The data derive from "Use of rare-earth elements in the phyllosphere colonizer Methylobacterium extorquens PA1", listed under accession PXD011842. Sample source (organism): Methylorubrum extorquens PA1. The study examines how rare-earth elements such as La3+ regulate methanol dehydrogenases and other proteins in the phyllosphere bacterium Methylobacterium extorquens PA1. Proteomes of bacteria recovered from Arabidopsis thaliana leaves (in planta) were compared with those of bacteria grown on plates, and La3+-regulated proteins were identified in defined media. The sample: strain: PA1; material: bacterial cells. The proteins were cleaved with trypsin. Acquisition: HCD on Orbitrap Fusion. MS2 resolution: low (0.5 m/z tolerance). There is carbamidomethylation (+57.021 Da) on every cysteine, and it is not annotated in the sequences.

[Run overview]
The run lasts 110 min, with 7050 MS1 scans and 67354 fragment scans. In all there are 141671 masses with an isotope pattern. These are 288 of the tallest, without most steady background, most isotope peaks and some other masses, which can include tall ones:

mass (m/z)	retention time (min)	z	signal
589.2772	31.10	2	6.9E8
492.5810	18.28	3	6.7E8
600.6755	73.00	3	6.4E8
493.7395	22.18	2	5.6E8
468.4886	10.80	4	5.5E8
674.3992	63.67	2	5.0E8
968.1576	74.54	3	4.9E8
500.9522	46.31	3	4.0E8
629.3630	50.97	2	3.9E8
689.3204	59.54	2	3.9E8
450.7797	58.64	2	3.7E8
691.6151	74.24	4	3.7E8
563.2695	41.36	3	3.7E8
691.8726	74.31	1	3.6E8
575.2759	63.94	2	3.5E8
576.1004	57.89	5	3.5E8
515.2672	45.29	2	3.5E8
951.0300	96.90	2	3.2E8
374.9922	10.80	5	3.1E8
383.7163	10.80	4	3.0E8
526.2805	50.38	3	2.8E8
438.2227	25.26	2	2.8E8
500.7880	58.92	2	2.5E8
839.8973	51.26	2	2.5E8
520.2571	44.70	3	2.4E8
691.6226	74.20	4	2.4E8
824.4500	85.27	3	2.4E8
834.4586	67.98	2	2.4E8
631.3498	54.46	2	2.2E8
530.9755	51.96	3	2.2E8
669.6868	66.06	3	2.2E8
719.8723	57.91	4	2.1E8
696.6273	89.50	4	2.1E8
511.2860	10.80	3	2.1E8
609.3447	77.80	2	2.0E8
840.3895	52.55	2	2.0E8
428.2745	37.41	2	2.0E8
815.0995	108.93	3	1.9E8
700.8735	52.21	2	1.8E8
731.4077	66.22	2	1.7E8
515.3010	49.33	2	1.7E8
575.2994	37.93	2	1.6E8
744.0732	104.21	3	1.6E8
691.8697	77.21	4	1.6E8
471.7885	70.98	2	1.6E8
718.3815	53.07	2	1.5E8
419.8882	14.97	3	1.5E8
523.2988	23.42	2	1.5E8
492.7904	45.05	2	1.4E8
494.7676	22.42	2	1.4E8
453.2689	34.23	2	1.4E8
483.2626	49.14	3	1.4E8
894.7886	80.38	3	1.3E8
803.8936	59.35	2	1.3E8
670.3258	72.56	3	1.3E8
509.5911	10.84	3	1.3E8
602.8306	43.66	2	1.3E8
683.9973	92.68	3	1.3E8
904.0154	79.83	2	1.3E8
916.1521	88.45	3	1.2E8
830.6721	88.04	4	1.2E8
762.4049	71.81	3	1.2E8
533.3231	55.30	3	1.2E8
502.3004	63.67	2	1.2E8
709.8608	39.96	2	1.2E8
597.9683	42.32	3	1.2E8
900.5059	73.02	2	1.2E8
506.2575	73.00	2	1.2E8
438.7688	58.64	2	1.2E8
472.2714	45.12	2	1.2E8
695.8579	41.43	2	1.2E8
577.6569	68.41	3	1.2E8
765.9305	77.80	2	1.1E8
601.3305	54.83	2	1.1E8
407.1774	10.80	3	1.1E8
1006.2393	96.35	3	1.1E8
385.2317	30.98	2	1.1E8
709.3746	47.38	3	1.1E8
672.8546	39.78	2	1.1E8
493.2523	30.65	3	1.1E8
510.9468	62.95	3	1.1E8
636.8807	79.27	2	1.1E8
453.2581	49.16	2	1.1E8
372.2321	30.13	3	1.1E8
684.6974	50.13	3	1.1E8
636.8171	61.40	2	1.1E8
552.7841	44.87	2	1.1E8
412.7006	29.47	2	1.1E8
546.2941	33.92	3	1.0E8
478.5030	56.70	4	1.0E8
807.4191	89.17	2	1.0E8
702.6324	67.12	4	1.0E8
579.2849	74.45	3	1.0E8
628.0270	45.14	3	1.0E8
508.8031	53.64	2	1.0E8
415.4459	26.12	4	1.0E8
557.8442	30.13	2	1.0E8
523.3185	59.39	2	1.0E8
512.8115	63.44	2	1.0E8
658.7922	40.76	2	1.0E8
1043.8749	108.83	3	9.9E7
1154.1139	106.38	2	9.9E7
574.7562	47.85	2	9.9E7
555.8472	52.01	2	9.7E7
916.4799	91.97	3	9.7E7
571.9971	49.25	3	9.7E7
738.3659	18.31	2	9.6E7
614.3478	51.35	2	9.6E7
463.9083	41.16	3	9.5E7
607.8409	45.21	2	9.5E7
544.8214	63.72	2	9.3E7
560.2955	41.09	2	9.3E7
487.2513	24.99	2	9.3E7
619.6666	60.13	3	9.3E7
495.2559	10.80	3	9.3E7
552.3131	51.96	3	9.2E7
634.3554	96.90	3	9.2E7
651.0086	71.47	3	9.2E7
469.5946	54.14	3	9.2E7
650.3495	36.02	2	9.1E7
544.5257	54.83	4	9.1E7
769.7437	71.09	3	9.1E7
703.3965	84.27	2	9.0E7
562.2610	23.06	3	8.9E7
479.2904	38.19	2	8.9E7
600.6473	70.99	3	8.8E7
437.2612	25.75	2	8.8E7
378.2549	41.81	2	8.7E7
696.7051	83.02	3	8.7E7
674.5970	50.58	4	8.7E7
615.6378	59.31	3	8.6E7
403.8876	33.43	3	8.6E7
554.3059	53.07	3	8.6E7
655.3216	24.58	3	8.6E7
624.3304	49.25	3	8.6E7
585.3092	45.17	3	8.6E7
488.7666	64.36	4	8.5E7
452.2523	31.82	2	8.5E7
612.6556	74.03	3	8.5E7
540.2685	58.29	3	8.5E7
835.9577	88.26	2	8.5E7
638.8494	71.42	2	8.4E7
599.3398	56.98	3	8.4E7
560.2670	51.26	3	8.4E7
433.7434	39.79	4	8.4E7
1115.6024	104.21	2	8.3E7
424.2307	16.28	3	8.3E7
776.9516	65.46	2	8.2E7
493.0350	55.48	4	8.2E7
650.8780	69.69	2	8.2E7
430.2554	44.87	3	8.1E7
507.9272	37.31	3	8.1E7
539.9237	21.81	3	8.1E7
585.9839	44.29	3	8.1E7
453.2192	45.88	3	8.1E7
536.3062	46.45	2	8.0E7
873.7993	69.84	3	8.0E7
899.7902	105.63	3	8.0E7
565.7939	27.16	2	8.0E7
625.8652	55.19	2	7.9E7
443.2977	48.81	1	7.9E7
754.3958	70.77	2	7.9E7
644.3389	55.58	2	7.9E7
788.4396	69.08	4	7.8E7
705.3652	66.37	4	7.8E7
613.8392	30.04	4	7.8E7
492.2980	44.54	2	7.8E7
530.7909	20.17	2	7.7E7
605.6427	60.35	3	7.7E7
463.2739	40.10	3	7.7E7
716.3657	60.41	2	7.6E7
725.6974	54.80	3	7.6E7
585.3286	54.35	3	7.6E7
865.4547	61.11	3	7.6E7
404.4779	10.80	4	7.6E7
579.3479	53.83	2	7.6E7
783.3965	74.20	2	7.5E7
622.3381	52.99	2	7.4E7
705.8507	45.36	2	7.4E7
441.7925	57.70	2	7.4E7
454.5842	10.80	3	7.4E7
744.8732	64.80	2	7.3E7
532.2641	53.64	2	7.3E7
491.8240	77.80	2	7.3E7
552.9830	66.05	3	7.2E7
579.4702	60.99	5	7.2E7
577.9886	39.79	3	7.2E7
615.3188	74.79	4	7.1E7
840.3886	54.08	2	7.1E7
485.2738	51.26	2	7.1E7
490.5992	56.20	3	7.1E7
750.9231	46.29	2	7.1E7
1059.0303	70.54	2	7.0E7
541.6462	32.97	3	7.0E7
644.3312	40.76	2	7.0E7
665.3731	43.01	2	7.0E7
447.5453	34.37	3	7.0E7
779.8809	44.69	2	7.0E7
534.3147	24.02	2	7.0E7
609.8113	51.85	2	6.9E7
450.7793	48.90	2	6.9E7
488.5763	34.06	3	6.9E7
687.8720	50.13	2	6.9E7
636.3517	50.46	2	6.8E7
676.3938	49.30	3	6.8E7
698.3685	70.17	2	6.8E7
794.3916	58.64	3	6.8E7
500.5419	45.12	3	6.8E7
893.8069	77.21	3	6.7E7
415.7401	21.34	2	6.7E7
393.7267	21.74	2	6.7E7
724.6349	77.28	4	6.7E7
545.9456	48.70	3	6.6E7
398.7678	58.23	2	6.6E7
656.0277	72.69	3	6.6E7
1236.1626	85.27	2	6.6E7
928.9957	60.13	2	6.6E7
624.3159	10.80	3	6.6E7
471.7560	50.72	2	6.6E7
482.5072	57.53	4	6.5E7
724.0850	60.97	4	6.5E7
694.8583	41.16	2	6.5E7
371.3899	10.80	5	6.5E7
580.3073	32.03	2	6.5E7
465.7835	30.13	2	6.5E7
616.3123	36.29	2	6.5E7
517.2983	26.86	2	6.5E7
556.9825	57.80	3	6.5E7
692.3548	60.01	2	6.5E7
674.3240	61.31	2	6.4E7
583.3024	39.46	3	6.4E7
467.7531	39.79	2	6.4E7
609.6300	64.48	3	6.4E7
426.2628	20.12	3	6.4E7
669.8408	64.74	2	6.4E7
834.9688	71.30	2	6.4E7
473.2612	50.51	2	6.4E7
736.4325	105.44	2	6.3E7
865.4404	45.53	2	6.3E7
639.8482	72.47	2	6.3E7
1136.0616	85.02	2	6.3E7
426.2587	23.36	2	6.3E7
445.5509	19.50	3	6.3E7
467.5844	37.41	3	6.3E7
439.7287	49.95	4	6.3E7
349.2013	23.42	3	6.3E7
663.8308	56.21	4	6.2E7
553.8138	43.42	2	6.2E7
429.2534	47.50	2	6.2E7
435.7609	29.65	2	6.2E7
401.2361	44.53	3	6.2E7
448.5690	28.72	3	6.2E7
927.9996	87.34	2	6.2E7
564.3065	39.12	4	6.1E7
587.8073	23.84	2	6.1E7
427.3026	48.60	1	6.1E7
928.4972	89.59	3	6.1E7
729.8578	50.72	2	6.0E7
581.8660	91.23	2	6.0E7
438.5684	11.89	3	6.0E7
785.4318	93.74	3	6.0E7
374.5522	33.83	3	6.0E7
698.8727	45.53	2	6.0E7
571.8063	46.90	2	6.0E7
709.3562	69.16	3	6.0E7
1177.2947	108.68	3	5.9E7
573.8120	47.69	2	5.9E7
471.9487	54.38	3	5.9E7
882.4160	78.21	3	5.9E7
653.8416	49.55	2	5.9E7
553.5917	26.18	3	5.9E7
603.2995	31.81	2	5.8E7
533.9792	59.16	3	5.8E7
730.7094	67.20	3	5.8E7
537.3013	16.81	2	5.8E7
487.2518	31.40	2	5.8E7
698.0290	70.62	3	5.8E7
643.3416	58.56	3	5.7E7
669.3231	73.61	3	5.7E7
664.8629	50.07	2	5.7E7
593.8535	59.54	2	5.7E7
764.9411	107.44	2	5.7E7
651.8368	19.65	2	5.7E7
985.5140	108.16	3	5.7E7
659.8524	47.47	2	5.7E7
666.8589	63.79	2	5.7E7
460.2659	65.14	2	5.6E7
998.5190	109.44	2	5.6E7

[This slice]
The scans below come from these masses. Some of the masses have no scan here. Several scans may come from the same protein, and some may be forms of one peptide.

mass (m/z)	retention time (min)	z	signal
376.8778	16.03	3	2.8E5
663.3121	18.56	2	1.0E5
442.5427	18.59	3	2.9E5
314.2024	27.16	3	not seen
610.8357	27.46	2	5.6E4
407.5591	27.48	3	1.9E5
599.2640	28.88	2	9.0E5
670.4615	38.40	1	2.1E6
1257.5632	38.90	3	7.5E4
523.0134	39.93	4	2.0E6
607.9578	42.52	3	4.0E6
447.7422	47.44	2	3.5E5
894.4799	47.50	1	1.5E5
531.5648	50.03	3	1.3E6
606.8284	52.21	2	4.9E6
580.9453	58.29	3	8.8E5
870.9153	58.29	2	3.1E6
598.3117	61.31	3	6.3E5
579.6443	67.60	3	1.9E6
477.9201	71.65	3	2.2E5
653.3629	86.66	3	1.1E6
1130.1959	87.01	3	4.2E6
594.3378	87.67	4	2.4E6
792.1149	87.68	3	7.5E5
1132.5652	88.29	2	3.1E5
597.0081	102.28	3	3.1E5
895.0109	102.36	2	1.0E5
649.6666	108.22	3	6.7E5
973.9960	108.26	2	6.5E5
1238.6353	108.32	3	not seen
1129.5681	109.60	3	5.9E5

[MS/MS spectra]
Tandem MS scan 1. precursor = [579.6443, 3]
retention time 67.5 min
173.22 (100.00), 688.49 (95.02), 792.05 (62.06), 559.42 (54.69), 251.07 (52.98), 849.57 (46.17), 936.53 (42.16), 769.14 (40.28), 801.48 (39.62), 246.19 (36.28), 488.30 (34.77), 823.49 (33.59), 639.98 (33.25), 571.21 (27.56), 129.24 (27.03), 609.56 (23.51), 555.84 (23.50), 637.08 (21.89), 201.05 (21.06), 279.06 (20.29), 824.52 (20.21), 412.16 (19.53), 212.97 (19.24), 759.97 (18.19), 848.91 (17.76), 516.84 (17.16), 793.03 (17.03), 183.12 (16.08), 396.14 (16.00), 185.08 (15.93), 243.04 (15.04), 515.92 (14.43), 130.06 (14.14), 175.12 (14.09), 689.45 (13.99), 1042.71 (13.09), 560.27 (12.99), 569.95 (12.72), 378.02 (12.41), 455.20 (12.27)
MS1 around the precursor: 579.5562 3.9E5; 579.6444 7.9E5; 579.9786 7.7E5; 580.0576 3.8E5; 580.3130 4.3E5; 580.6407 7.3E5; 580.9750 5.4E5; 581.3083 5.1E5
Plausible peptides:
1. SIEEHVQIIEALEAR: 99%
Source protein: Transcriptional regulator, GntR family (TK0001_4912, A0A2N9AVZ8, Methylorubrum extorquens)
Peak annotations: 173.22 = a2, 688.49 = y6, 559.42 = y5, 936.53 = b8, 769.14 = y13++, 801.48 = y7, 246.19 = y2, 488.30 = y4, 823.49 = b7, 639.98 = y11++, 571.21 = y10++, 201.05 = b2, 824.52 = b7 iso1, 412.16 = b7++, 759.97 = y13-H2O++, 183.12 = b2-H2O, 175.12 = y1, 689.45 = y6 iso1, 1042.71 = y9, 560.27 = y5 iso1

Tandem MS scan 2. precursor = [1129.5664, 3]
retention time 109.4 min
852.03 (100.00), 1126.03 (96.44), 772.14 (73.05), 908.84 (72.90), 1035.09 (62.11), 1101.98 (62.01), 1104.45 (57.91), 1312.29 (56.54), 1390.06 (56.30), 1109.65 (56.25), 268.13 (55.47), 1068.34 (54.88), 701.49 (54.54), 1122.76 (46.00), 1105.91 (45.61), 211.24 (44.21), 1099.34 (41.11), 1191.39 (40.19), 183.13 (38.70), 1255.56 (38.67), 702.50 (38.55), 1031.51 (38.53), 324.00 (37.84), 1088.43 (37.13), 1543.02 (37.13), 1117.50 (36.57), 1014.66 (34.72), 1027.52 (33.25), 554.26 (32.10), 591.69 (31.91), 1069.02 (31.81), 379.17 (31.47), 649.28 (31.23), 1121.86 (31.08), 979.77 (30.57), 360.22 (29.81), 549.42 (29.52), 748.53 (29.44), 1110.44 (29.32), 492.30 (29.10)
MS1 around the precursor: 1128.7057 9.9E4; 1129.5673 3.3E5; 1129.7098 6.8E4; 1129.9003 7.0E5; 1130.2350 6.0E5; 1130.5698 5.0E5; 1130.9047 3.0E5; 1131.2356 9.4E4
Plausible peptides:
1. VSVPILGVIENMATFICPNCGAASAIFGHGGAR: 90%
Source protein: Iron-sulfur cluster carrier protein (Mchl_5025, B7KTZ9, Methylorubrum extorquens)
Peak annotations: 852.03 = y17++, 772.14 = y16++, 908.84 = y18++, 1390.06 = y27++, 268.13 = b3-H2O, 1068.34 = y21++, 701.49 = y7, 1255.56 = y24++, 1543.02 = b30++, 554.26 = y6, 360.22 = y4, 748.53 = b8-NH3

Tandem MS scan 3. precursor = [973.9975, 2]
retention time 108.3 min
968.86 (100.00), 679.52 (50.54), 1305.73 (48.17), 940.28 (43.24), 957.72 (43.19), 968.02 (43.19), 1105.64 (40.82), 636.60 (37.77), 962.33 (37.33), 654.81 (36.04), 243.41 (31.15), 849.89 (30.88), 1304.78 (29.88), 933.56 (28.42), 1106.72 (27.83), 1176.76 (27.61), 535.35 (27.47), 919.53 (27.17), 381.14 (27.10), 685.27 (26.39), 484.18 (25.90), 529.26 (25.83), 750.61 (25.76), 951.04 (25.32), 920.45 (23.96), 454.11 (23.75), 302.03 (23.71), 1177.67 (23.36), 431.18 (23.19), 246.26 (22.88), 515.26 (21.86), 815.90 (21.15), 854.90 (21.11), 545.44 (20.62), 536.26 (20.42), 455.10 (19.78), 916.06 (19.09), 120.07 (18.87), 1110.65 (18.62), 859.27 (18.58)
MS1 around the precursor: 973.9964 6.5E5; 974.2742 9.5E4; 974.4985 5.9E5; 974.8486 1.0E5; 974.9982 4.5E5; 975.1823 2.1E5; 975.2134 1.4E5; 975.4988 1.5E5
Plausible peptides:
1. EIVGMIQAWAALESMAAR: 90%
Source protein: Transcriptional regulator, GntR family (TK0001_4912, A0A2N9AVZ8, Methylorubrum extorquens)
Peak annotations: 1105.64 = y10, 243.41 = b2, 1304.78 = y12, 1106.72 = y10 iso1, 1176.76 = y11, 535.35 = y5, 919.53 = y9, 1177.67 = y11 iso1, 246.26 = y2

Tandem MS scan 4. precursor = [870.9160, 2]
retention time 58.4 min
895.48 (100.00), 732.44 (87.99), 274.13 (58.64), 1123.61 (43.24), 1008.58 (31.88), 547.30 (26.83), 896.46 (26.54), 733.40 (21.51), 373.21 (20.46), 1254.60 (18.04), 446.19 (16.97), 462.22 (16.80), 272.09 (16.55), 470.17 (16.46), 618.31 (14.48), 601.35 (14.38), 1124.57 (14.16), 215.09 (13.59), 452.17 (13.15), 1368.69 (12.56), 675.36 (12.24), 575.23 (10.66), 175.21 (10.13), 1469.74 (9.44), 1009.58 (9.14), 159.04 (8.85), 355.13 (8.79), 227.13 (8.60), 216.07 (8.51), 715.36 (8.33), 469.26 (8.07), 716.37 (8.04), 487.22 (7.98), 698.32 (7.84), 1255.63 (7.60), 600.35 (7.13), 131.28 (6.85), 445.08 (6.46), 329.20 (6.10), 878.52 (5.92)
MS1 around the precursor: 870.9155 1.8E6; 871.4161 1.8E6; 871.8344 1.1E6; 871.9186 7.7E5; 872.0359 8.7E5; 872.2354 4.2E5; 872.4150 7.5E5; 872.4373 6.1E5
Plausible peptides:
1. SAITNMDIYGQTGDVR: 99%
Source protein: Transcriptional regulator, GntR family (TK0001_4912, A0A2N9AVZ8, Methylorubrum extorquens)
Peak annotations: 895.48 = y8, 732.44 = y7, 274.13 = y2, 1123.61 = y10, 1008.58 = y9, 547.30 = y5, 896.46 = y8 iso1, 733.40 = b7, 373.21 = b4, 1254.60 = y11, 446.19 = y4, 272.09 = b3, 470.17 = b5-NH3, 618.31 = b6, 601.35 = b6-NH3, 1124.57 = y10 iso1, 1368.69 = y12, 675.36 = y6, 175.21 = y1, 1469.74 = y13, 159.04 = b2, 355.13 = b4-H2O, 715.36 = b7-H2O or y7-NH3, 469.26 = b5-H2O, 487.22 = b5, 1255.63 = y11 iso1, 600.35 = b6-H2O, 131.28 = a2, 878.52 = y8-NH3

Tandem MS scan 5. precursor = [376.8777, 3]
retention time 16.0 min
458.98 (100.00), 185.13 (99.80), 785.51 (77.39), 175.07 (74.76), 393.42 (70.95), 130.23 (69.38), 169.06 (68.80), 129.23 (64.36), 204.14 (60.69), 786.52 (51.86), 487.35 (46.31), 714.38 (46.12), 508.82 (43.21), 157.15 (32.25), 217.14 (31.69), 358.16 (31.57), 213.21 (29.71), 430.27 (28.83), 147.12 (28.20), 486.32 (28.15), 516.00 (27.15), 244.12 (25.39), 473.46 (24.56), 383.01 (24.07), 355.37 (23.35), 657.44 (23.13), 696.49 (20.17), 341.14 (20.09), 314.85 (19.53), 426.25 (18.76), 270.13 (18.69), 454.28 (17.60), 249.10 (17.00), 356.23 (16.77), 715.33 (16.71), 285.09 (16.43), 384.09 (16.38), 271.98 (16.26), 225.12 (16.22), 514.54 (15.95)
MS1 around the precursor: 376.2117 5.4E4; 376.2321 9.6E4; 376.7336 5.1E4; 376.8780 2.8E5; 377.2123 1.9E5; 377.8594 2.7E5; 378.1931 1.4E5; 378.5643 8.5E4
Plausible peptides:
1. VLMAQRPEGK: 99%
Source protein: 8-oxo-dGTP diphosphatase (nudG, A0A2N9AGY1, Methylorubrum extorquens)
Peak annotations: 458.98 = y8++, 185.13 = a2, 785.51 = y7, 393.42 = y7++, 204.14 = y2, 714.38 = y6, 358.16 = y6++, 213.21 = b2, 430.27 = y4, 147.12 = y1, 454.28 = b8-H2O++, 715.33 = y6 iso1

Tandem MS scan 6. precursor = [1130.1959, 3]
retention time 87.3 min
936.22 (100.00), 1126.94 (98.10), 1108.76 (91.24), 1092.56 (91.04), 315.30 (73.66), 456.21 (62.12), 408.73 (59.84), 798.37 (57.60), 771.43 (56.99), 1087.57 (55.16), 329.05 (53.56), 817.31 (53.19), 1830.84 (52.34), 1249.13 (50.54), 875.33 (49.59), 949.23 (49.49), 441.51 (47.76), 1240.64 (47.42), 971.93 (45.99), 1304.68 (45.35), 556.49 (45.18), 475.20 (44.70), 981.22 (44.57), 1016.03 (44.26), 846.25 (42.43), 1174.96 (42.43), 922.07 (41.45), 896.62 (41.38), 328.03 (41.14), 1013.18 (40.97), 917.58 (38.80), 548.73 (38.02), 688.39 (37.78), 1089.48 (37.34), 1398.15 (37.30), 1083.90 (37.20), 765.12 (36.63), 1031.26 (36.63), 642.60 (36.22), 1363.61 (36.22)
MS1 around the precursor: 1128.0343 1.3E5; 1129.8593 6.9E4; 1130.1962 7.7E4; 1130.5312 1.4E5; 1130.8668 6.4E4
Plausible peptides: no peptide assigned

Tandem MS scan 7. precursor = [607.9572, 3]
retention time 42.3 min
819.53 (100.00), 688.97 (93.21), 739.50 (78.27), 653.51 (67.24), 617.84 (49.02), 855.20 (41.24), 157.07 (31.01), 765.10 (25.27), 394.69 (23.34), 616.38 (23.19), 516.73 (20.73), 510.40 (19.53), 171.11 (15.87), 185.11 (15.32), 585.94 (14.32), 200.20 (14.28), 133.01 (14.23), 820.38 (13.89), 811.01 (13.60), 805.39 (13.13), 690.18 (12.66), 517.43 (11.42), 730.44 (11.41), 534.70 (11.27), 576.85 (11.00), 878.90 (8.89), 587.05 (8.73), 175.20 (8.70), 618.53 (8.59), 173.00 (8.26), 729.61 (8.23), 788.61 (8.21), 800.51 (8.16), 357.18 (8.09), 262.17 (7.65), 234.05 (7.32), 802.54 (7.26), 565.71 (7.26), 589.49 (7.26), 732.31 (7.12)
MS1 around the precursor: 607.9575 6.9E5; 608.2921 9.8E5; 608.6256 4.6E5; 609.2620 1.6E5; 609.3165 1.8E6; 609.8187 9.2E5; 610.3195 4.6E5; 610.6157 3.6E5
Plausible peptides:
1. LACTAASDEDLACLRR: 99%
Source protein: Transcriptional regulator, GntR family (TK0001_4912, A0A2N9AVZ8, Methylorubrum extorquens)
Peak annotations: 819.53 = y14++, 688.97 = y12++, 739.50 = y13++, 653.51 = y11++, 617.84 = y10++, 855.20 = y15++, 157.07 = a2 or y1-H2O, 394.69 = y6++, 516.73 = y8++, 185.11 = b2, 730.44 = y13-H2O++, 175.20 = y1, 788.61 = y6

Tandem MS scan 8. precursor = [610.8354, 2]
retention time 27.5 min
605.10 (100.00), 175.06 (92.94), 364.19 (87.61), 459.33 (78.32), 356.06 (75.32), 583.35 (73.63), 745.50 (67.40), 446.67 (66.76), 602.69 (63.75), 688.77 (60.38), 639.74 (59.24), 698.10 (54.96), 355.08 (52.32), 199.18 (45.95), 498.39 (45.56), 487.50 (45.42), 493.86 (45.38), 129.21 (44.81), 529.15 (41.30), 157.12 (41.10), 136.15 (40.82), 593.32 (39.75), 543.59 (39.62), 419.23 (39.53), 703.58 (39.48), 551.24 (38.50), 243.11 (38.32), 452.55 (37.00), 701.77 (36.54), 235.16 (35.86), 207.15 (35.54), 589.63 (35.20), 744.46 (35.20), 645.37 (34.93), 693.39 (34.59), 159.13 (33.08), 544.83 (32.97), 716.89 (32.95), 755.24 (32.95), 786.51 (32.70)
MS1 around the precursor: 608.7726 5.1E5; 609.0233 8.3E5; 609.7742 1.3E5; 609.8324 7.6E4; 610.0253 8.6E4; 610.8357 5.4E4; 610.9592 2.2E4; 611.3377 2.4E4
Plausible peptides:
1. YAEIVADKGVR: 95%
Source protein: TPM domain-containing protein (KEC54_11560, A0AAX3WN53, Methylorubrum extorquens)
Peak annotations: 175.06 = y1, 364.19 = b3, 459.33 = y4, 493.86 = y9++, 157.12 = y1-H2O, 235.16 = b2, 207.15 = a2, 744.46 = y7, 645.37 = y6

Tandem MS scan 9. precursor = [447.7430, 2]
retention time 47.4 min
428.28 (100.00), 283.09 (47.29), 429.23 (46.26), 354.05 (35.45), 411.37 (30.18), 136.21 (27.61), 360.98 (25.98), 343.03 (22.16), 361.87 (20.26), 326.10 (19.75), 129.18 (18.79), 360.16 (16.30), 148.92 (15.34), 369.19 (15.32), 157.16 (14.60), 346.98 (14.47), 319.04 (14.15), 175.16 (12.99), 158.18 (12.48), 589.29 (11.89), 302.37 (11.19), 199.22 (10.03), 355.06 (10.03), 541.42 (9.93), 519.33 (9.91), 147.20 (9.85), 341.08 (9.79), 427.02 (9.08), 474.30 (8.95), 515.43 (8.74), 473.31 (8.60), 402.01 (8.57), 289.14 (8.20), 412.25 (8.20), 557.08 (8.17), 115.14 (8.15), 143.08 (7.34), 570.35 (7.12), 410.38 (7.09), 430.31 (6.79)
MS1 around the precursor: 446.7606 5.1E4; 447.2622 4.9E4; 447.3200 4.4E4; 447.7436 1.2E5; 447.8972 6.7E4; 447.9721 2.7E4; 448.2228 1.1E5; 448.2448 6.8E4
Plausible peptides:
1. [-17.0265]-QGNALPGVR: 95%
Source protein: Iron-sulfur cluster carrier protein (Mchl_5025, B7KTZ9, Methylorubrum extorquens)
Peak annotations: 428.28 = y4, 283.09 = b3, 354.05 = b4, 157.16 = y1-H2O, 175.16 = y1, 355.06 = b4 iso1, 541.42 = y5, 410.38 = y4-H2O

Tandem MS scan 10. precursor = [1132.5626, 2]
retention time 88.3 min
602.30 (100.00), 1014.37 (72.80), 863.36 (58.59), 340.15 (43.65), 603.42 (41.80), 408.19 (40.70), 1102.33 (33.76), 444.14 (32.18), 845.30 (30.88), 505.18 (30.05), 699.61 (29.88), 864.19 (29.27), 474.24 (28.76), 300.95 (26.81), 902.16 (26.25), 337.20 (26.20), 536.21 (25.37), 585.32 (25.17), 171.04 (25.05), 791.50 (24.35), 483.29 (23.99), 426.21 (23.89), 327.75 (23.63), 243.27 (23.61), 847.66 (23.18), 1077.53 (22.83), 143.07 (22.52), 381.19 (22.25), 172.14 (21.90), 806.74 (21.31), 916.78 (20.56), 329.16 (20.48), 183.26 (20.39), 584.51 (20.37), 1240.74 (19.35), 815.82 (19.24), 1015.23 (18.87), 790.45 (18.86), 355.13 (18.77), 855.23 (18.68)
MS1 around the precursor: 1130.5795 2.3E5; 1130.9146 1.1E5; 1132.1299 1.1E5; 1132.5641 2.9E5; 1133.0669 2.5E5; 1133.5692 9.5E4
Plausible peptides:
1. AVTTAQPIELYTWSTPN[+0.9840]GWK: 60%
2. other: 40%
Source protein: Glutathione S-transferase (BK022_21855, A0A1S1P1X4, Methylorubrum extorquens), if the peptide is right
Peak annotations: 602.30 = y5, 603.42 = y5 iso1, 444.14 = b5, 505.18 = y4, 585.32 = y5-NH3, 171.04 = b2, 426.21 = b5-H2O, 1077.53 = y9, 143.07 = a2, 1240.74 = y10, 790.45 = y7, 355.13 = b4-H2O

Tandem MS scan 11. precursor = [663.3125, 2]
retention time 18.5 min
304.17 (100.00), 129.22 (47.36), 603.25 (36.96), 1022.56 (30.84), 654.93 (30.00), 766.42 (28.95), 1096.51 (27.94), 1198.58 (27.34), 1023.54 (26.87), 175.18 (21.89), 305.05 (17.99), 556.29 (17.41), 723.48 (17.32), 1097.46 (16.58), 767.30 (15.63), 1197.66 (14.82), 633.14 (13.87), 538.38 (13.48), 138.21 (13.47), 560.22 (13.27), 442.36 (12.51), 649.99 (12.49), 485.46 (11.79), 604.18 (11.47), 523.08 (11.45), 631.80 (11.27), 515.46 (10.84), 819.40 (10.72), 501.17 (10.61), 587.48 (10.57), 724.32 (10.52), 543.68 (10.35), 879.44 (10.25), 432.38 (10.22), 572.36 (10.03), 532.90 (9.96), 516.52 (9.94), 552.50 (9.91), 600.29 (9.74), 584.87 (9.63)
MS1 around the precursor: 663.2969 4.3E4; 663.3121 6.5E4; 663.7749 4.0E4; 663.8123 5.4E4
Plausible peptides:
1. KTGCLYPSDER: 99%
Source protein: Glutathione S-transferase (BK022_21855, A0A1S1P1X4, Methylorubrum extorquens)
Peak annotations: 304.17 = y2, 603.25 = y5, 1022.56 = b9, 766.42 = y6, 1096.51 = y9, 175.18 = y1, 723.48 = b6, 1097.46 = y9 iso1, 767.30 = y6 iso1, 1197.66 = y10, 560.22 = b5, 604.18 = y5 iso1, 724.32 = b6 iso1, 879.44 = y7

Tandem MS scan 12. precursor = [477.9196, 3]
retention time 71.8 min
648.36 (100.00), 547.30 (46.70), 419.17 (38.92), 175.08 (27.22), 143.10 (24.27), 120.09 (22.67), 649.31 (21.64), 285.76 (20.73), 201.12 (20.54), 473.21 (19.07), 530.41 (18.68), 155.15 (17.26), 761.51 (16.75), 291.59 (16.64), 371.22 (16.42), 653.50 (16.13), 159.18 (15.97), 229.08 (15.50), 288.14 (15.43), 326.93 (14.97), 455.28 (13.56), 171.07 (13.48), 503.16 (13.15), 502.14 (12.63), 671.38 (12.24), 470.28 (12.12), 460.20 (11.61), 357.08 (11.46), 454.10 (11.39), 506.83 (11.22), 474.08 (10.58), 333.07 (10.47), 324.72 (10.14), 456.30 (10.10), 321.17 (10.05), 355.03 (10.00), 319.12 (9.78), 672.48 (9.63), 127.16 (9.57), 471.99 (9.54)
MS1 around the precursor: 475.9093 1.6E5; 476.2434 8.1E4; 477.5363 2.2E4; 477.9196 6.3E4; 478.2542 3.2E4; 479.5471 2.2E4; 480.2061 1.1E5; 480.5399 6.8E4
Plausible peptides:
1. GPMVQSAITQMLR: 99%
Source protein: Iron-sulfur cluster carrier protein (Mchl_5025, B7KTZ9, Methylorubrum extorquens)
Peak annotations: 648.36 = y5, 547.30 = y4, 419.17 = y3, 175.08 = y1, 649.31 = y5 iso1, 155.15 = b2, 761.51 = y6, 288.14 = y2, 671.38 = b7, 460.20 = y8++, 324.72 = y5++, 127.16 = a2, 471.99 = precursor-H2O+++

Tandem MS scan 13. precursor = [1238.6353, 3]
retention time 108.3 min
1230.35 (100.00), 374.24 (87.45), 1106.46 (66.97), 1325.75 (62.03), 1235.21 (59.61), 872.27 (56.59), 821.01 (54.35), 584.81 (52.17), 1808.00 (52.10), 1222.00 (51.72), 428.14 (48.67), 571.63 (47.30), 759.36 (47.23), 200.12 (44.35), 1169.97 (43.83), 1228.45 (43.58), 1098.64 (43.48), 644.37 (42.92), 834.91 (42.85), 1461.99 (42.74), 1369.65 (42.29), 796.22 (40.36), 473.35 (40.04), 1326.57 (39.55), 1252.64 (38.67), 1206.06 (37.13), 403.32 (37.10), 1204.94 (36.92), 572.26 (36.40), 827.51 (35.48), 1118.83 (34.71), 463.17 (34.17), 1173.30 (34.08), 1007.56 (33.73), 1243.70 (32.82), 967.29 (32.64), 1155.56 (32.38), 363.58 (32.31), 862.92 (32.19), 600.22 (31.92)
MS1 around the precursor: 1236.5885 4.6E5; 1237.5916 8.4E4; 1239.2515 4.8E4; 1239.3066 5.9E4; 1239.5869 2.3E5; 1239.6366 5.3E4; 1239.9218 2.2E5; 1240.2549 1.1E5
Plausible peptides: none found

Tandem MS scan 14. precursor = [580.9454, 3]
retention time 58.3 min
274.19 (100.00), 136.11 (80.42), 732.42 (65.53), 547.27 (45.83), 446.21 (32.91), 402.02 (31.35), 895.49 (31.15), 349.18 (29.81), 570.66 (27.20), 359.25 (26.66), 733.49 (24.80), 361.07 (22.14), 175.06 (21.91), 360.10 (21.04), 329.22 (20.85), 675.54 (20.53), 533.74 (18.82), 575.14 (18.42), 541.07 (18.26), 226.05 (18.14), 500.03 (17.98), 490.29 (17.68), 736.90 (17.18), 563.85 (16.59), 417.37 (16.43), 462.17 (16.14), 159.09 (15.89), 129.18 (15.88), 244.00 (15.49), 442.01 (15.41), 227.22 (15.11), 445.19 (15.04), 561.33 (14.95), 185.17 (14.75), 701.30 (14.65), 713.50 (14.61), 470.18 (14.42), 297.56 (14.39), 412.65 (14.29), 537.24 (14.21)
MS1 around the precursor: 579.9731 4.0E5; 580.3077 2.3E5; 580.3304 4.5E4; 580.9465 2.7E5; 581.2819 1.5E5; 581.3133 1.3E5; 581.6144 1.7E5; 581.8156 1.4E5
The same neutral mass as scan 4, at another charge and at about the same time. Recurring here: scan 4's b2, y1, y2, y4, y5, y7 and y8.
Plausible peptides:
1. SAITNMDIYGQTGDVR: 99%
Source protein: Transcriptional regulator, GntR family (TK0001_4912, A0A2N9AVZ8, Methylorubrum extorquens)
Peak annotations: 274.19 = y2, 136.11 = imm Y, 732.42 = y7, 547.27 = y5, 446.21 = y4, 895.49 = y8, 733.49 = y7 iso1, 175.06 = y1, 533.74 = b10++, 575.14 = precursor-H2O+++, 159.09 = b2

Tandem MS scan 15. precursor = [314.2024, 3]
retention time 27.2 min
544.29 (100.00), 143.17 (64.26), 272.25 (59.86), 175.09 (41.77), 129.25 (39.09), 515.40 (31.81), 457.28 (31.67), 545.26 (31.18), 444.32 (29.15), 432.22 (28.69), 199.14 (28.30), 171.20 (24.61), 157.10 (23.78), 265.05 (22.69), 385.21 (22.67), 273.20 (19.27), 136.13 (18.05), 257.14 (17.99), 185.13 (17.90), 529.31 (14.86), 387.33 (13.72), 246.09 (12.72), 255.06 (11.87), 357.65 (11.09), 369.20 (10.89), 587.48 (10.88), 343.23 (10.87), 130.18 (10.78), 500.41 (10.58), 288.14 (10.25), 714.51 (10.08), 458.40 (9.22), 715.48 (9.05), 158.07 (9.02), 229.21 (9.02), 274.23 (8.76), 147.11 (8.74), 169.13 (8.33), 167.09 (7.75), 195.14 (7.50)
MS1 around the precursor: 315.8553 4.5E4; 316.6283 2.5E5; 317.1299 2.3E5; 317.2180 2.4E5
Plausible peptides:
1. LLGLSGKPR: 99%
Source protein: Iron-sulfur cluster carrier protein (Mchl_5025, B7KTZ9, Methylorubrum extorquens)
Peak annotations: 544.29 = y5, 272.25 = y2, 175.09 = y1, 457.28 = y4, 545.26 = y5 iso1, 199.14 = b4++ or a2, 157.10 = y1-H2O, 255.06 = y2-NH3, 357.65 = y7++, 714.51 = y7, 458.40 = y4 iso1, 229.21 = y4++

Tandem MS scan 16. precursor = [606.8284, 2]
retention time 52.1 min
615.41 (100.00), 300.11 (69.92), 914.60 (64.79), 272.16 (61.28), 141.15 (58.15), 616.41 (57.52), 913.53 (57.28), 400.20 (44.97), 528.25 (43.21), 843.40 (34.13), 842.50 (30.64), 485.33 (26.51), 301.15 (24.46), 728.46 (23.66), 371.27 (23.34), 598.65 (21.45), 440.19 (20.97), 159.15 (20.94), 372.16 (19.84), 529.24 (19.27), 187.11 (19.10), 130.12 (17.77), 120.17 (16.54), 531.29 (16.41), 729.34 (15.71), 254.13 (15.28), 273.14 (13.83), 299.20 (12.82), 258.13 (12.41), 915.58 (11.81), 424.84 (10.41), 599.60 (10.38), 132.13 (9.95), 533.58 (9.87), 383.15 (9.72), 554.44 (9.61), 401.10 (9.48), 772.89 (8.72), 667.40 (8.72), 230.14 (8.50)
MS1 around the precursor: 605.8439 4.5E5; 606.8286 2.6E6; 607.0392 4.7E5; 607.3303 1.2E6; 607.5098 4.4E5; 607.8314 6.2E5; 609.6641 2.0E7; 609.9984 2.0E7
Plausible peptides:
1. LWANLSGAPAGR: 99%
Source protein: Iron-sulfur cluster carrier protein (Mchl_5025, B7KTZ9, Methylorubrum extorquens)
Peak annotations: 615.41 = y7, 300.11 = b2, 272.16 = a2, 913.53 = y10, 400.20 = y4, 528.25 = y6, 842.50 = y9, 485.33 = b4, 728.46 = y8, 371.27 = b3, 159.15 = imm W, 529.24 = y6 iso1, 401.10 = y4 iso1, 667.40 = b6-H2O

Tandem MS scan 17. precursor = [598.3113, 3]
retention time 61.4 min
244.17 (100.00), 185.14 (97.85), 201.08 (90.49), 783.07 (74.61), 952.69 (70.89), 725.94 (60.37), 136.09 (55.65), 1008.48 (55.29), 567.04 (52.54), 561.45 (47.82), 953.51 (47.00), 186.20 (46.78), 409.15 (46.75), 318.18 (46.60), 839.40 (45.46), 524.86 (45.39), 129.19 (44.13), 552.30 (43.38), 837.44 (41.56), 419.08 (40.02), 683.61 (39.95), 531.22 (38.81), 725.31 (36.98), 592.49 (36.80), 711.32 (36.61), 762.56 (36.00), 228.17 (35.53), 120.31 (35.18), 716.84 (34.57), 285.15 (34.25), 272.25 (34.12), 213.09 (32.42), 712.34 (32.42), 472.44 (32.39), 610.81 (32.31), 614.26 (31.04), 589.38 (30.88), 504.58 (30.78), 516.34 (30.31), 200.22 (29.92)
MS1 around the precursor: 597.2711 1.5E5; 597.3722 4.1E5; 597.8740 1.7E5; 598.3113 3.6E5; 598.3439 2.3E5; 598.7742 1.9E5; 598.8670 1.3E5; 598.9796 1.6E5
Plausible peptides:
1. DLDQTVIGNPTHDLVR: 99%
Source protein: DUF2252 family protein (KEC54_00100, A0AAX3WH72, Methylorubrum extorquens)
Peak annotations: 201.08 = a2, 783.07 = y14++, 1008.48 = y9, 561.45 = y10++, 318.18 = y8+++, 839.40 = y15++, 837.44 = y7, 725.31 = y13++, 592.49 = precursor-H2O+++, 610.81 = y11++, 504.58 = y9++

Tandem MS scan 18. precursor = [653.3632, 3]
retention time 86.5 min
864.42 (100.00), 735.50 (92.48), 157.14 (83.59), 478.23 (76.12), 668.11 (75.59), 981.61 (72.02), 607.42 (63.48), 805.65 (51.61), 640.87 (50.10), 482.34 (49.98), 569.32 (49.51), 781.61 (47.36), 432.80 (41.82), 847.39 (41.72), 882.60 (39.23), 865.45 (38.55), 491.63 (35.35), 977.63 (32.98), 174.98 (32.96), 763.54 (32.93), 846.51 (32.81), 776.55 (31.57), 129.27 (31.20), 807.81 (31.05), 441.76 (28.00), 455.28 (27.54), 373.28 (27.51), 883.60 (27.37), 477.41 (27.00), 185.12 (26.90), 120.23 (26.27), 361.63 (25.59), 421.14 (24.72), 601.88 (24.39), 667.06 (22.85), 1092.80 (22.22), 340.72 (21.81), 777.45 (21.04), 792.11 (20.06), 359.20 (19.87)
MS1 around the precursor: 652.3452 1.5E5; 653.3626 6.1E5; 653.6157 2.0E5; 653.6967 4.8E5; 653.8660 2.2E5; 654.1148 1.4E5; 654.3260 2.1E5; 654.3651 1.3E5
Plausible peptides:
1. TPIREALTVLEQEGFVR: 99%
Source protein: Transcriptional regulator, GntR family (TK0001_4912, A0A2N9AVZ8, Methylorubrum extorquens)
Peak annotations: 864.42 = y7, 735.50 = y6, 157.14 = y1-H2O, 478.23 = y4, 981.61 = b9, 607.42 = y5, 781.61 = b7, 432.80 = y7++ or b8-H2O++, 882.60 = b8, 865.45 = y7 iso1, 491.63 = b9++, 977.63 = y8, 174.98 = y1, 763.54 = b7-H2O, 441.76 = b8++, 883.60 = b8 iso1, 120.23 = imm F, 421.14 = y3

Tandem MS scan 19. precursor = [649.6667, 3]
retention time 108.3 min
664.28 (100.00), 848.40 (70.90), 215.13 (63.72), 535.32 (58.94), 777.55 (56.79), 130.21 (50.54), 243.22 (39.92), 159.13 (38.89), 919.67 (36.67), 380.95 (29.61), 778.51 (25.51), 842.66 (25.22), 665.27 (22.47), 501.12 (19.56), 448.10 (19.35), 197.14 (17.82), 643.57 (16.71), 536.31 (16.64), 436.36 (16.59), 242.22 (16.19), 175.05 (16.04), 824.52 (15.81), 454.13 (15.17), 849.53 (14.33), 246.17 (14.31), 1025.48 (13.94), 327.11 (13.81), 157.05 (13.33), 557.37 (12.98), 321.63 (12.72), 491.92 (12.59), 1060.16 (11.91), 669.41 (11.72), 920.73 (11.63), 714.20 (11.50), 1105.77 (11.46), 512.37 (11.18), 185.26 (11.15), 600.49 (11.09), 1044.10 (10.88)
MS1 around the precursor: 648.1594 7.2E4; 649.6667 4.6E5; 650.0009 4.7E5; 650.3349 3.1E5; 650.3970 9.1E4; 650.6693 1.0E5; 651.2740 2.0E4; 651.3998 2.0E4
The same neutral mass as scan 3, in a different charge state and at about the same time. Recurring here: scan 3's b2, y2, y5, y9 and y10.
Plausible peptides:
1. EIVGMIQAWAALESMAAR: 99%
Source protein: Transcriptional regulator, GntR family (TK0001_4912, A0A2N9AVZ8, Methylorubrum extorquens)
Peak annotations: 664.28 = y6, 848.40 = y8, 215.13 = a2, 535.32 = y5, 777.55 = y7, 243.22 = b2, 159.13 = imm W, 919.67 = y9, 778.51 = y7 iso1, 842.66 = b8 or b16-H2O++, 665.27 = y6 iso1, 448.10 = y4, 536.31 = y5 iso1, 175.05 = y1, 824.52 = b8-H2O, 849.53 = y8 iso1, 246.17 = y2, 920.73 = y9 iso1, 1105.77 = y10, 512.37 = b5-H2O

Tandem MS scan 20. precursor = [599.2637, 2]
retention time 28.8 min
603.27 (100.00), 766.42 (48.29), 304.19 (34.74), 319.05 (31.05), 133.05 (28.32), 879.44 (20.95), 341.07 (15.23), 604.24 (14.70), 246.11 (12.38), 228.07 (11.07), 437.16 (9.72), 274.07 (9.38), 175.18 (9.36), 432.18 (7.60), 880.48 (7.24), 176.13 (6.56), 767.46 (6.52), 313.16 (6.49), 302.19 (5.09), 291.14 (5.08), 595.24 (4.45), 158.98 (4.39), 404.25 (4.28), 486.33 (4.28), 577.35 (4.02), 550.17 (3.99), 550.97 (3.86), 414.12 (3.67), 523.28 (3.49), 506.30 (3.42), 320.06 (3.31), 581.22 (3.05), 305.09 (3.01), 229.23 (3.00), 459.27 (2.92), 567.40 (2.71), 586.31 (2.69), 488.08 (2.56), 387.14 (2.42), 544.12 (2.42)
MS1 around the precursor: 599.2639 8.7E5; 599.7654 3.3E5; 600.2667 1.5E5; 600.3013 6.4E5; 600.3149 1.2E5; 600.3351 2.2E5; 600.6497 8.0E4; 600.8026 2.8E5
Compared with scan 11, the neutral mass is about 128.10 Da lighter. The peaks in common include scan 11's y1, y2, y5, y6 and y7. Shifted by that mass: that scan's b5 to 432.18 (b4 here), b6 to 595.24 (b5 here).
Plausible peptides:
1. TGCLYPSDER: 99%
Source protein: Glutathione S-transferase (BK022_21855, A0A1S1P1X4, Methylorubrum extorquens)
Peak annotations: 603.27 = y5, 766.42 = y6, 304.19 = y2, 319.05 = b3, 879.44 = y7, 604.24 = y5 iso1, 175.18 = y1, 432.18 = b4, 880.48 = y7 iso1, 767.46 = y6 iso1, 291.14 = a3, 595.24 = b5, 158.98 = b2, 404.25 = a4, 577.35 = b5-H2O, 414.12 = b4-H2O, 506.30 = y4, 586.31 = y5-NH3

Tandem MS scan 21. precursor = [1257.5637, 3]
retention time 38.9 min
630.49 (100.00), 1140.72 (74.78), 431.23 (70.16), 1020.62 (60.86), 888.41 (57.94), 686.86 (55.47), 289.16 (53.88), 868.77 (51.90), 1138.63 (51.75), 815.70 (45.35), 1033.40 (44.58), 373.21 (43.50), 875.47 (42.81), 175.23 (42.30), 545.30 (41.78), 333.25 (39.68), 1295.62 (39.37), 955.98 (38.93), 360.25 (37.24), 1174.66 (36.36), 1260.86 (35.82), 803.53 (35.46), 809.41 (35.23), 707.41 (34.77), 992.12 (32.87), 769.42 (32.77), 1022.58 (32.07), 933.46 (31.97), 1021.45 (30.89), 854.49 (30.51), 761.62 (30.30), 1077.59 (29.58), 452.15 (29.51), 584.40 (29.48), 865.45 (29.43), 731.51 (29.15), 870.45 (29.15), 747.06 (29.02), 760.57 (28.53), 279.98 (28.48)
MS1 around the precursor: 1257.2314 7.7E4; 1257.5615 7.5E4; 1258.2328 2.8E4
Plausible peptides: not identified

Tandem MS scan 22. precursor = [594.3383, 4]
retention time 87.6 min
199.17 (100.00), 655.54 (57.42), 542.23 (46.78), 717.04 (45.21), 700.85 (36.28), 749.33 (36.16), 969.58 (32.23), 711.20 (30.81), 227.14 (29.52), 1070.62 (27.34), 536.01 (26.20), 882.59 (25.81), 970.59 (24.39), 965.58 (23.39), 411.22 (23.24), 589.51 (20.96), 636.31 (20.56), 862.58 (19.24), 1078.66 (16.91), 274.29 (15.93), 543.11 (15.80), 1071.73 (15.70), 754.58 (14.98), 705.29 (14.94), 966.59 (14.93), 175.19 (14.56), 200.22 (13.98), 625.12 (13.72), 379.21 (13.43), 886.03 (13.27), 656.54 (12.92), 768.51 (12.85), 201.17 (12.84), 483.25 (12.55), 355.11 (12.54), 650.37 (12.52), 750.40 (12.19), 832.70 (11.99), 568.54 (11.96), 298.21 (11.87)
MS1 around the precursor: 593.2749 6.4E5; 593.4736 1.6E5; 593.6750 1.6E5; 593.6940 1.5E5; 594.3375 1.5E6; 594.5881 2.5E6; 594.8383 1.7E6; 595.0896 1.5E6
Plausible peptides:
1. IIALGHSAVITDLTSNLLMHVR: 99%
Source protein: Transcriptional regulator, GntR family (TK0001_4912, A0A2N9AVZ8, Methylorubrum extorquens)
Peak annotations: 199.17 = a2, 655.54 = y5, 542.23 = y4, 717.04 = y20+++, 700.85 = y12++, 969.58 = y8, 227.14 = b2, 1070.62 = y9, 536.01 = y9++, 882.59 = y7, 970.59 = y8 iso1, 411.22 = y3 or b4, 862.58 = b9, 274.29 = y2, 543.11 = y4 iso1, 1071.73 = y9 iso1, 754.58 = y21+++, 175.19 = y1, 656.54 = y5 iso1, 768.51 = y6, 298.21 = b3

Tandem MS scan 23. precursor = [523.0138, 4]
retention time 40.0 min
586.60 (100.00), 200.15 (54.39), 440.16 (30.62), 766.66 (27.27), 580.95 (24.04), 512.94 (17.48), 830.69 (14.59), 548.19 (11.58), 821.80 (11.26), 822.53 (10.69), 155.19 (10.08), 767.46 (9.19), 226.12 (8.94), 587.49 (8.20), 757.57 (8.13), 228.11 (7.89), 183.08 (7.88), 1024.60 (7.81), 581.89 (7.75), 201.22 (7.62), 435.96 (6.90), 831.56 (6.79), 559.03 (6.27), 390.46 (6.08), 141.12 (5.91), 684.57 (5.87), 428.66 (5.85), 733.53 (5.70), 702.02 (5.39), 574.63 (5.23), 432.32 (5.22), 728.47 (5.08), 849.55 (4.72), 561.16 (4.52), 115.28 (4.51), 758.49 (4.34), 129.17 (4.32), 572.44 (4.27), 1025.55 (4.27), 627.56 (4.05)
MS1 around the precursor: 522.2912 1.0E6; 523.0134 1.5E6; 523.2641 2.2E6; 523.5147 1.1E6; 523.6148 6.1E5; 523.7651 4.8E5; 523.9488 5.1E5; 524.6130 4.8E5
Plausible peptides: no confident match

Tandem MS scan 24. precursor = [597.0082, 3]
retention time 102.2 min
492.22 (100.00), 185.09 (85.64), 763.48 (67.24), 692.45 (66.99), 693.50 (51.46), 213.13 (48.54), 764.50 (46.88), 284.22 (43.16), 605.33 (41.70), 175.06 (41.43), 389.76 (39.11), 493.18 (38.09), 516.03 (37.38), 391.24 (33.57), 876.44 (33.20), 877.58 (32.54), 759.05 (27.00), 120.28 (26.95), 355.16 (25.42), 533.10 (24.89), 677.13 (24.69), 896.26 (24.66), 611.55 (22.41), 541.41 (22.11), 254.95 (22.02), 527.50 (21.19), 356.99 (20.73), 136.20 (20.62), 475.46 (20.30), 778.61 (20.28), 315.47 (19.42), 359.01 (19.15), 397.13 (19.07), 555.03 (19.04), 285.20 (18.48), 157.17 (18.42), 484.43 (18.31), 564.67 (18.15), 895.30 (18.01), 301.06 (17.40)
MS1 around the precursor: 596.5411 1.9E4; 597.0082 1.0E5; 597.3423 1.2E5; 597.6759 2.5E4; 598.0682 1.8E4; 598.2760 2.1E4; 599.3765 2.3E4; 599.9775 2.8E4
Plausible peptides:
1. VLALSGVSSVLASLTSER: 99%
Source protein: Iron-sulfur cluster carrier protein (Mchl_5025, B7KTZ9, Methylorubrum extorquens)
Peak annotations: 492.22 = y4, 185.09 = a2, 763.48 = y7, 692.45 = y6, 213.13 = b2, 284.22 = b3, 605.33 = y5, 175.06 = y1, 493.18 = y4 iso1, 391.24 = y3, 876.44 = y8, 541.41 = b6, 157.17 = y1-H2O, 484.43 = b5

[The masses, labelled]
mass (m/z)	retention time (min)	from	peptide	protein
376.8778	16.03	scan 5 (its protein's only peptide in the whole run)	VLMAQRPEGK	nudG (rests on one peptide)
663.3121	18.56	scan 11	KTGCLYPSDER	Glutathione S-transferase (A0A1S1P1X4)
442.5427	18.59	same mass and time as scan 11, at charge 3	KTGCLYPSDER	Glutathione S-transferase (A0A1S1P1X4)
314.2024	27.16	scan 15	LLGLSGKPR	Iron-sulfur cluster carrier protein (B7KTZ9)
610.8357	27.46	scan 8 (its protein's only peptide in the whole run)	YAEIVADKGVR	TPM domain-containing protein (A0AAX3WN53) (rests on one peptide)
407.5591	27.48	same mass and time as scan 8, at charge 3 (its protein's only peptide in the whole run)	YAEIVADKGVR	TPM domain-containing protein (A0AAX3WN53) (rests on one peptide)
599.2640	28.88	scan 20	TGCLYPSDER	Glutathione S-transferase (A0A1S1P1X4)
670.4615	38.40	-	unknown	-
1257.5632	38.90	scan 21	unknown	-
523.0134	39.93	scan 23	unknown	-
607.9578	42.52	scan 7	LACTAASDEDLACLRR	Transcriptional regulator, GntR family (A0A2N9AVZ8)
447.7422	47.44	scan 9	[-17.0265]-QGNALPGVR	Iron-sulfur cluster carrier protein (B7KTZ9)
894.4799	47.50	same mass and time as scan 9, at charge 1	[-17.0265]-QGNALPGVR	Iron-sulfur cluster carrier protein (B7KTZ9)
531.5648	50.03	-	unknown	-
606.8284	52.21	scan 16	LWANLSGAPAGR	Iron-sulfur cluster carrier protein (B7KTZ9)
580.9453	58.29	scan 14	SAITNMDIYGQTGDVR	Transcriptional regulator, GntR family (A0A2N9AVZ8)
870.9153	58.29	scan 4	SAITNMDIYGQTGDVR	Transcriptional regulator, GntR family (A0A2N9AVZ8)
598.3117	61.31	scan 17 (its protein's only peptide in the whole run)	DLDQTVIGNPTHDLVR	DUF2252 family protein (A0AAX3WH72) (rests on one peptide)
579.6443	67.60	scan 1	SIEEHVQIIEALEAR	Transcriptional regulator, GntR family (A0A2N9AVZ8)
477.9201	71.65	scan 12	GPMVQSAITQMLR	Iron-sulfur cluster carrier protein (B7KTZ9)
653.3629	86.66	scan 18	TPIREALTVLEQEGFVR	Transcriptional regulator, GntR family (A0A2N9AVZ8)
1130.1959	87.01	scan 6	unknown	-
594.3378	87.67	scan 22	IIALGHSAVITDLTSNLLMHVR	Transcriptional regulator, GntR family (A0A2N9AVZ8)
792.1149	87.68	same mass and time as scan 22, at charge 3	IIALGHSAVITDLTSNLLMHVR	Transcriptional regulator, GntR family (A0A2N9AVZ8)
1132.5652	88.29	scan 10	AVTTAQPIELYTWSTPN[+0.9840]GWK (uncertain)	Glutathione S-transferase (A0A1S1P1X4), if the peptide is right
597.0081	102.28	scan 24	VLALSGVSSVLASLTSER	Iron-sulfur cluster carrier protein (B7KTZ9)
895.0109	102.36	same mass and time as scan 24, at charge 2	VLALSGVSSVLASLTSER	Iron-sulfur cluster carrier protein (B7KTZ9)
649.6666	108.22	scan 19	EIVGMIQAWAALESMAAR	Transcriptional regulator, GntR family (A0A2N9AVZ8)
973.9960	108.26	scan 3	EIVGMIQAWAALESMAAR	Transcriptional regulator, GntR family (A0A2N9AVZ8)
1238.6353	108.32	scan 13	unknown	-
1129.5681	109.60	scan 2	VSVPILGVIENMATFICPNCGAASAIFGHGGAR	Iron-sulfur cluster carrier protein (B7KTZ9)

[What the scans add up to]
- Scans 1, 3, 4, 7, 14, 18, 19 and 22: 6 peptides of Transcriptional regulator, GntR family (TK0001_4912, A0A2N9AVZ8, Methylorubrum extorquens). These scans cover residues 48-63, 78-94, 110-143, 171-192 and 208-222 of its 250 residues.
- Scans 2, 9, 12, 15, 16 and 24: 6 peptides of Iron-sulfur cluster carrier protein (Mchl_5025, B7KTZ9, Methylorubrum extorquens). These scans cover residues 66-83, 107-115, 162-170, 204-216, 274-306 and 356-367 of its 375 residues.
- Scans 11 and 20: 2 peptides of Glutathione S-transferase (BK022_21855, A0A1S1P1X4, Methylorubrum extorquens). These scans cover residues 88-98 of its 211 residues. Scan 10 may belong here too.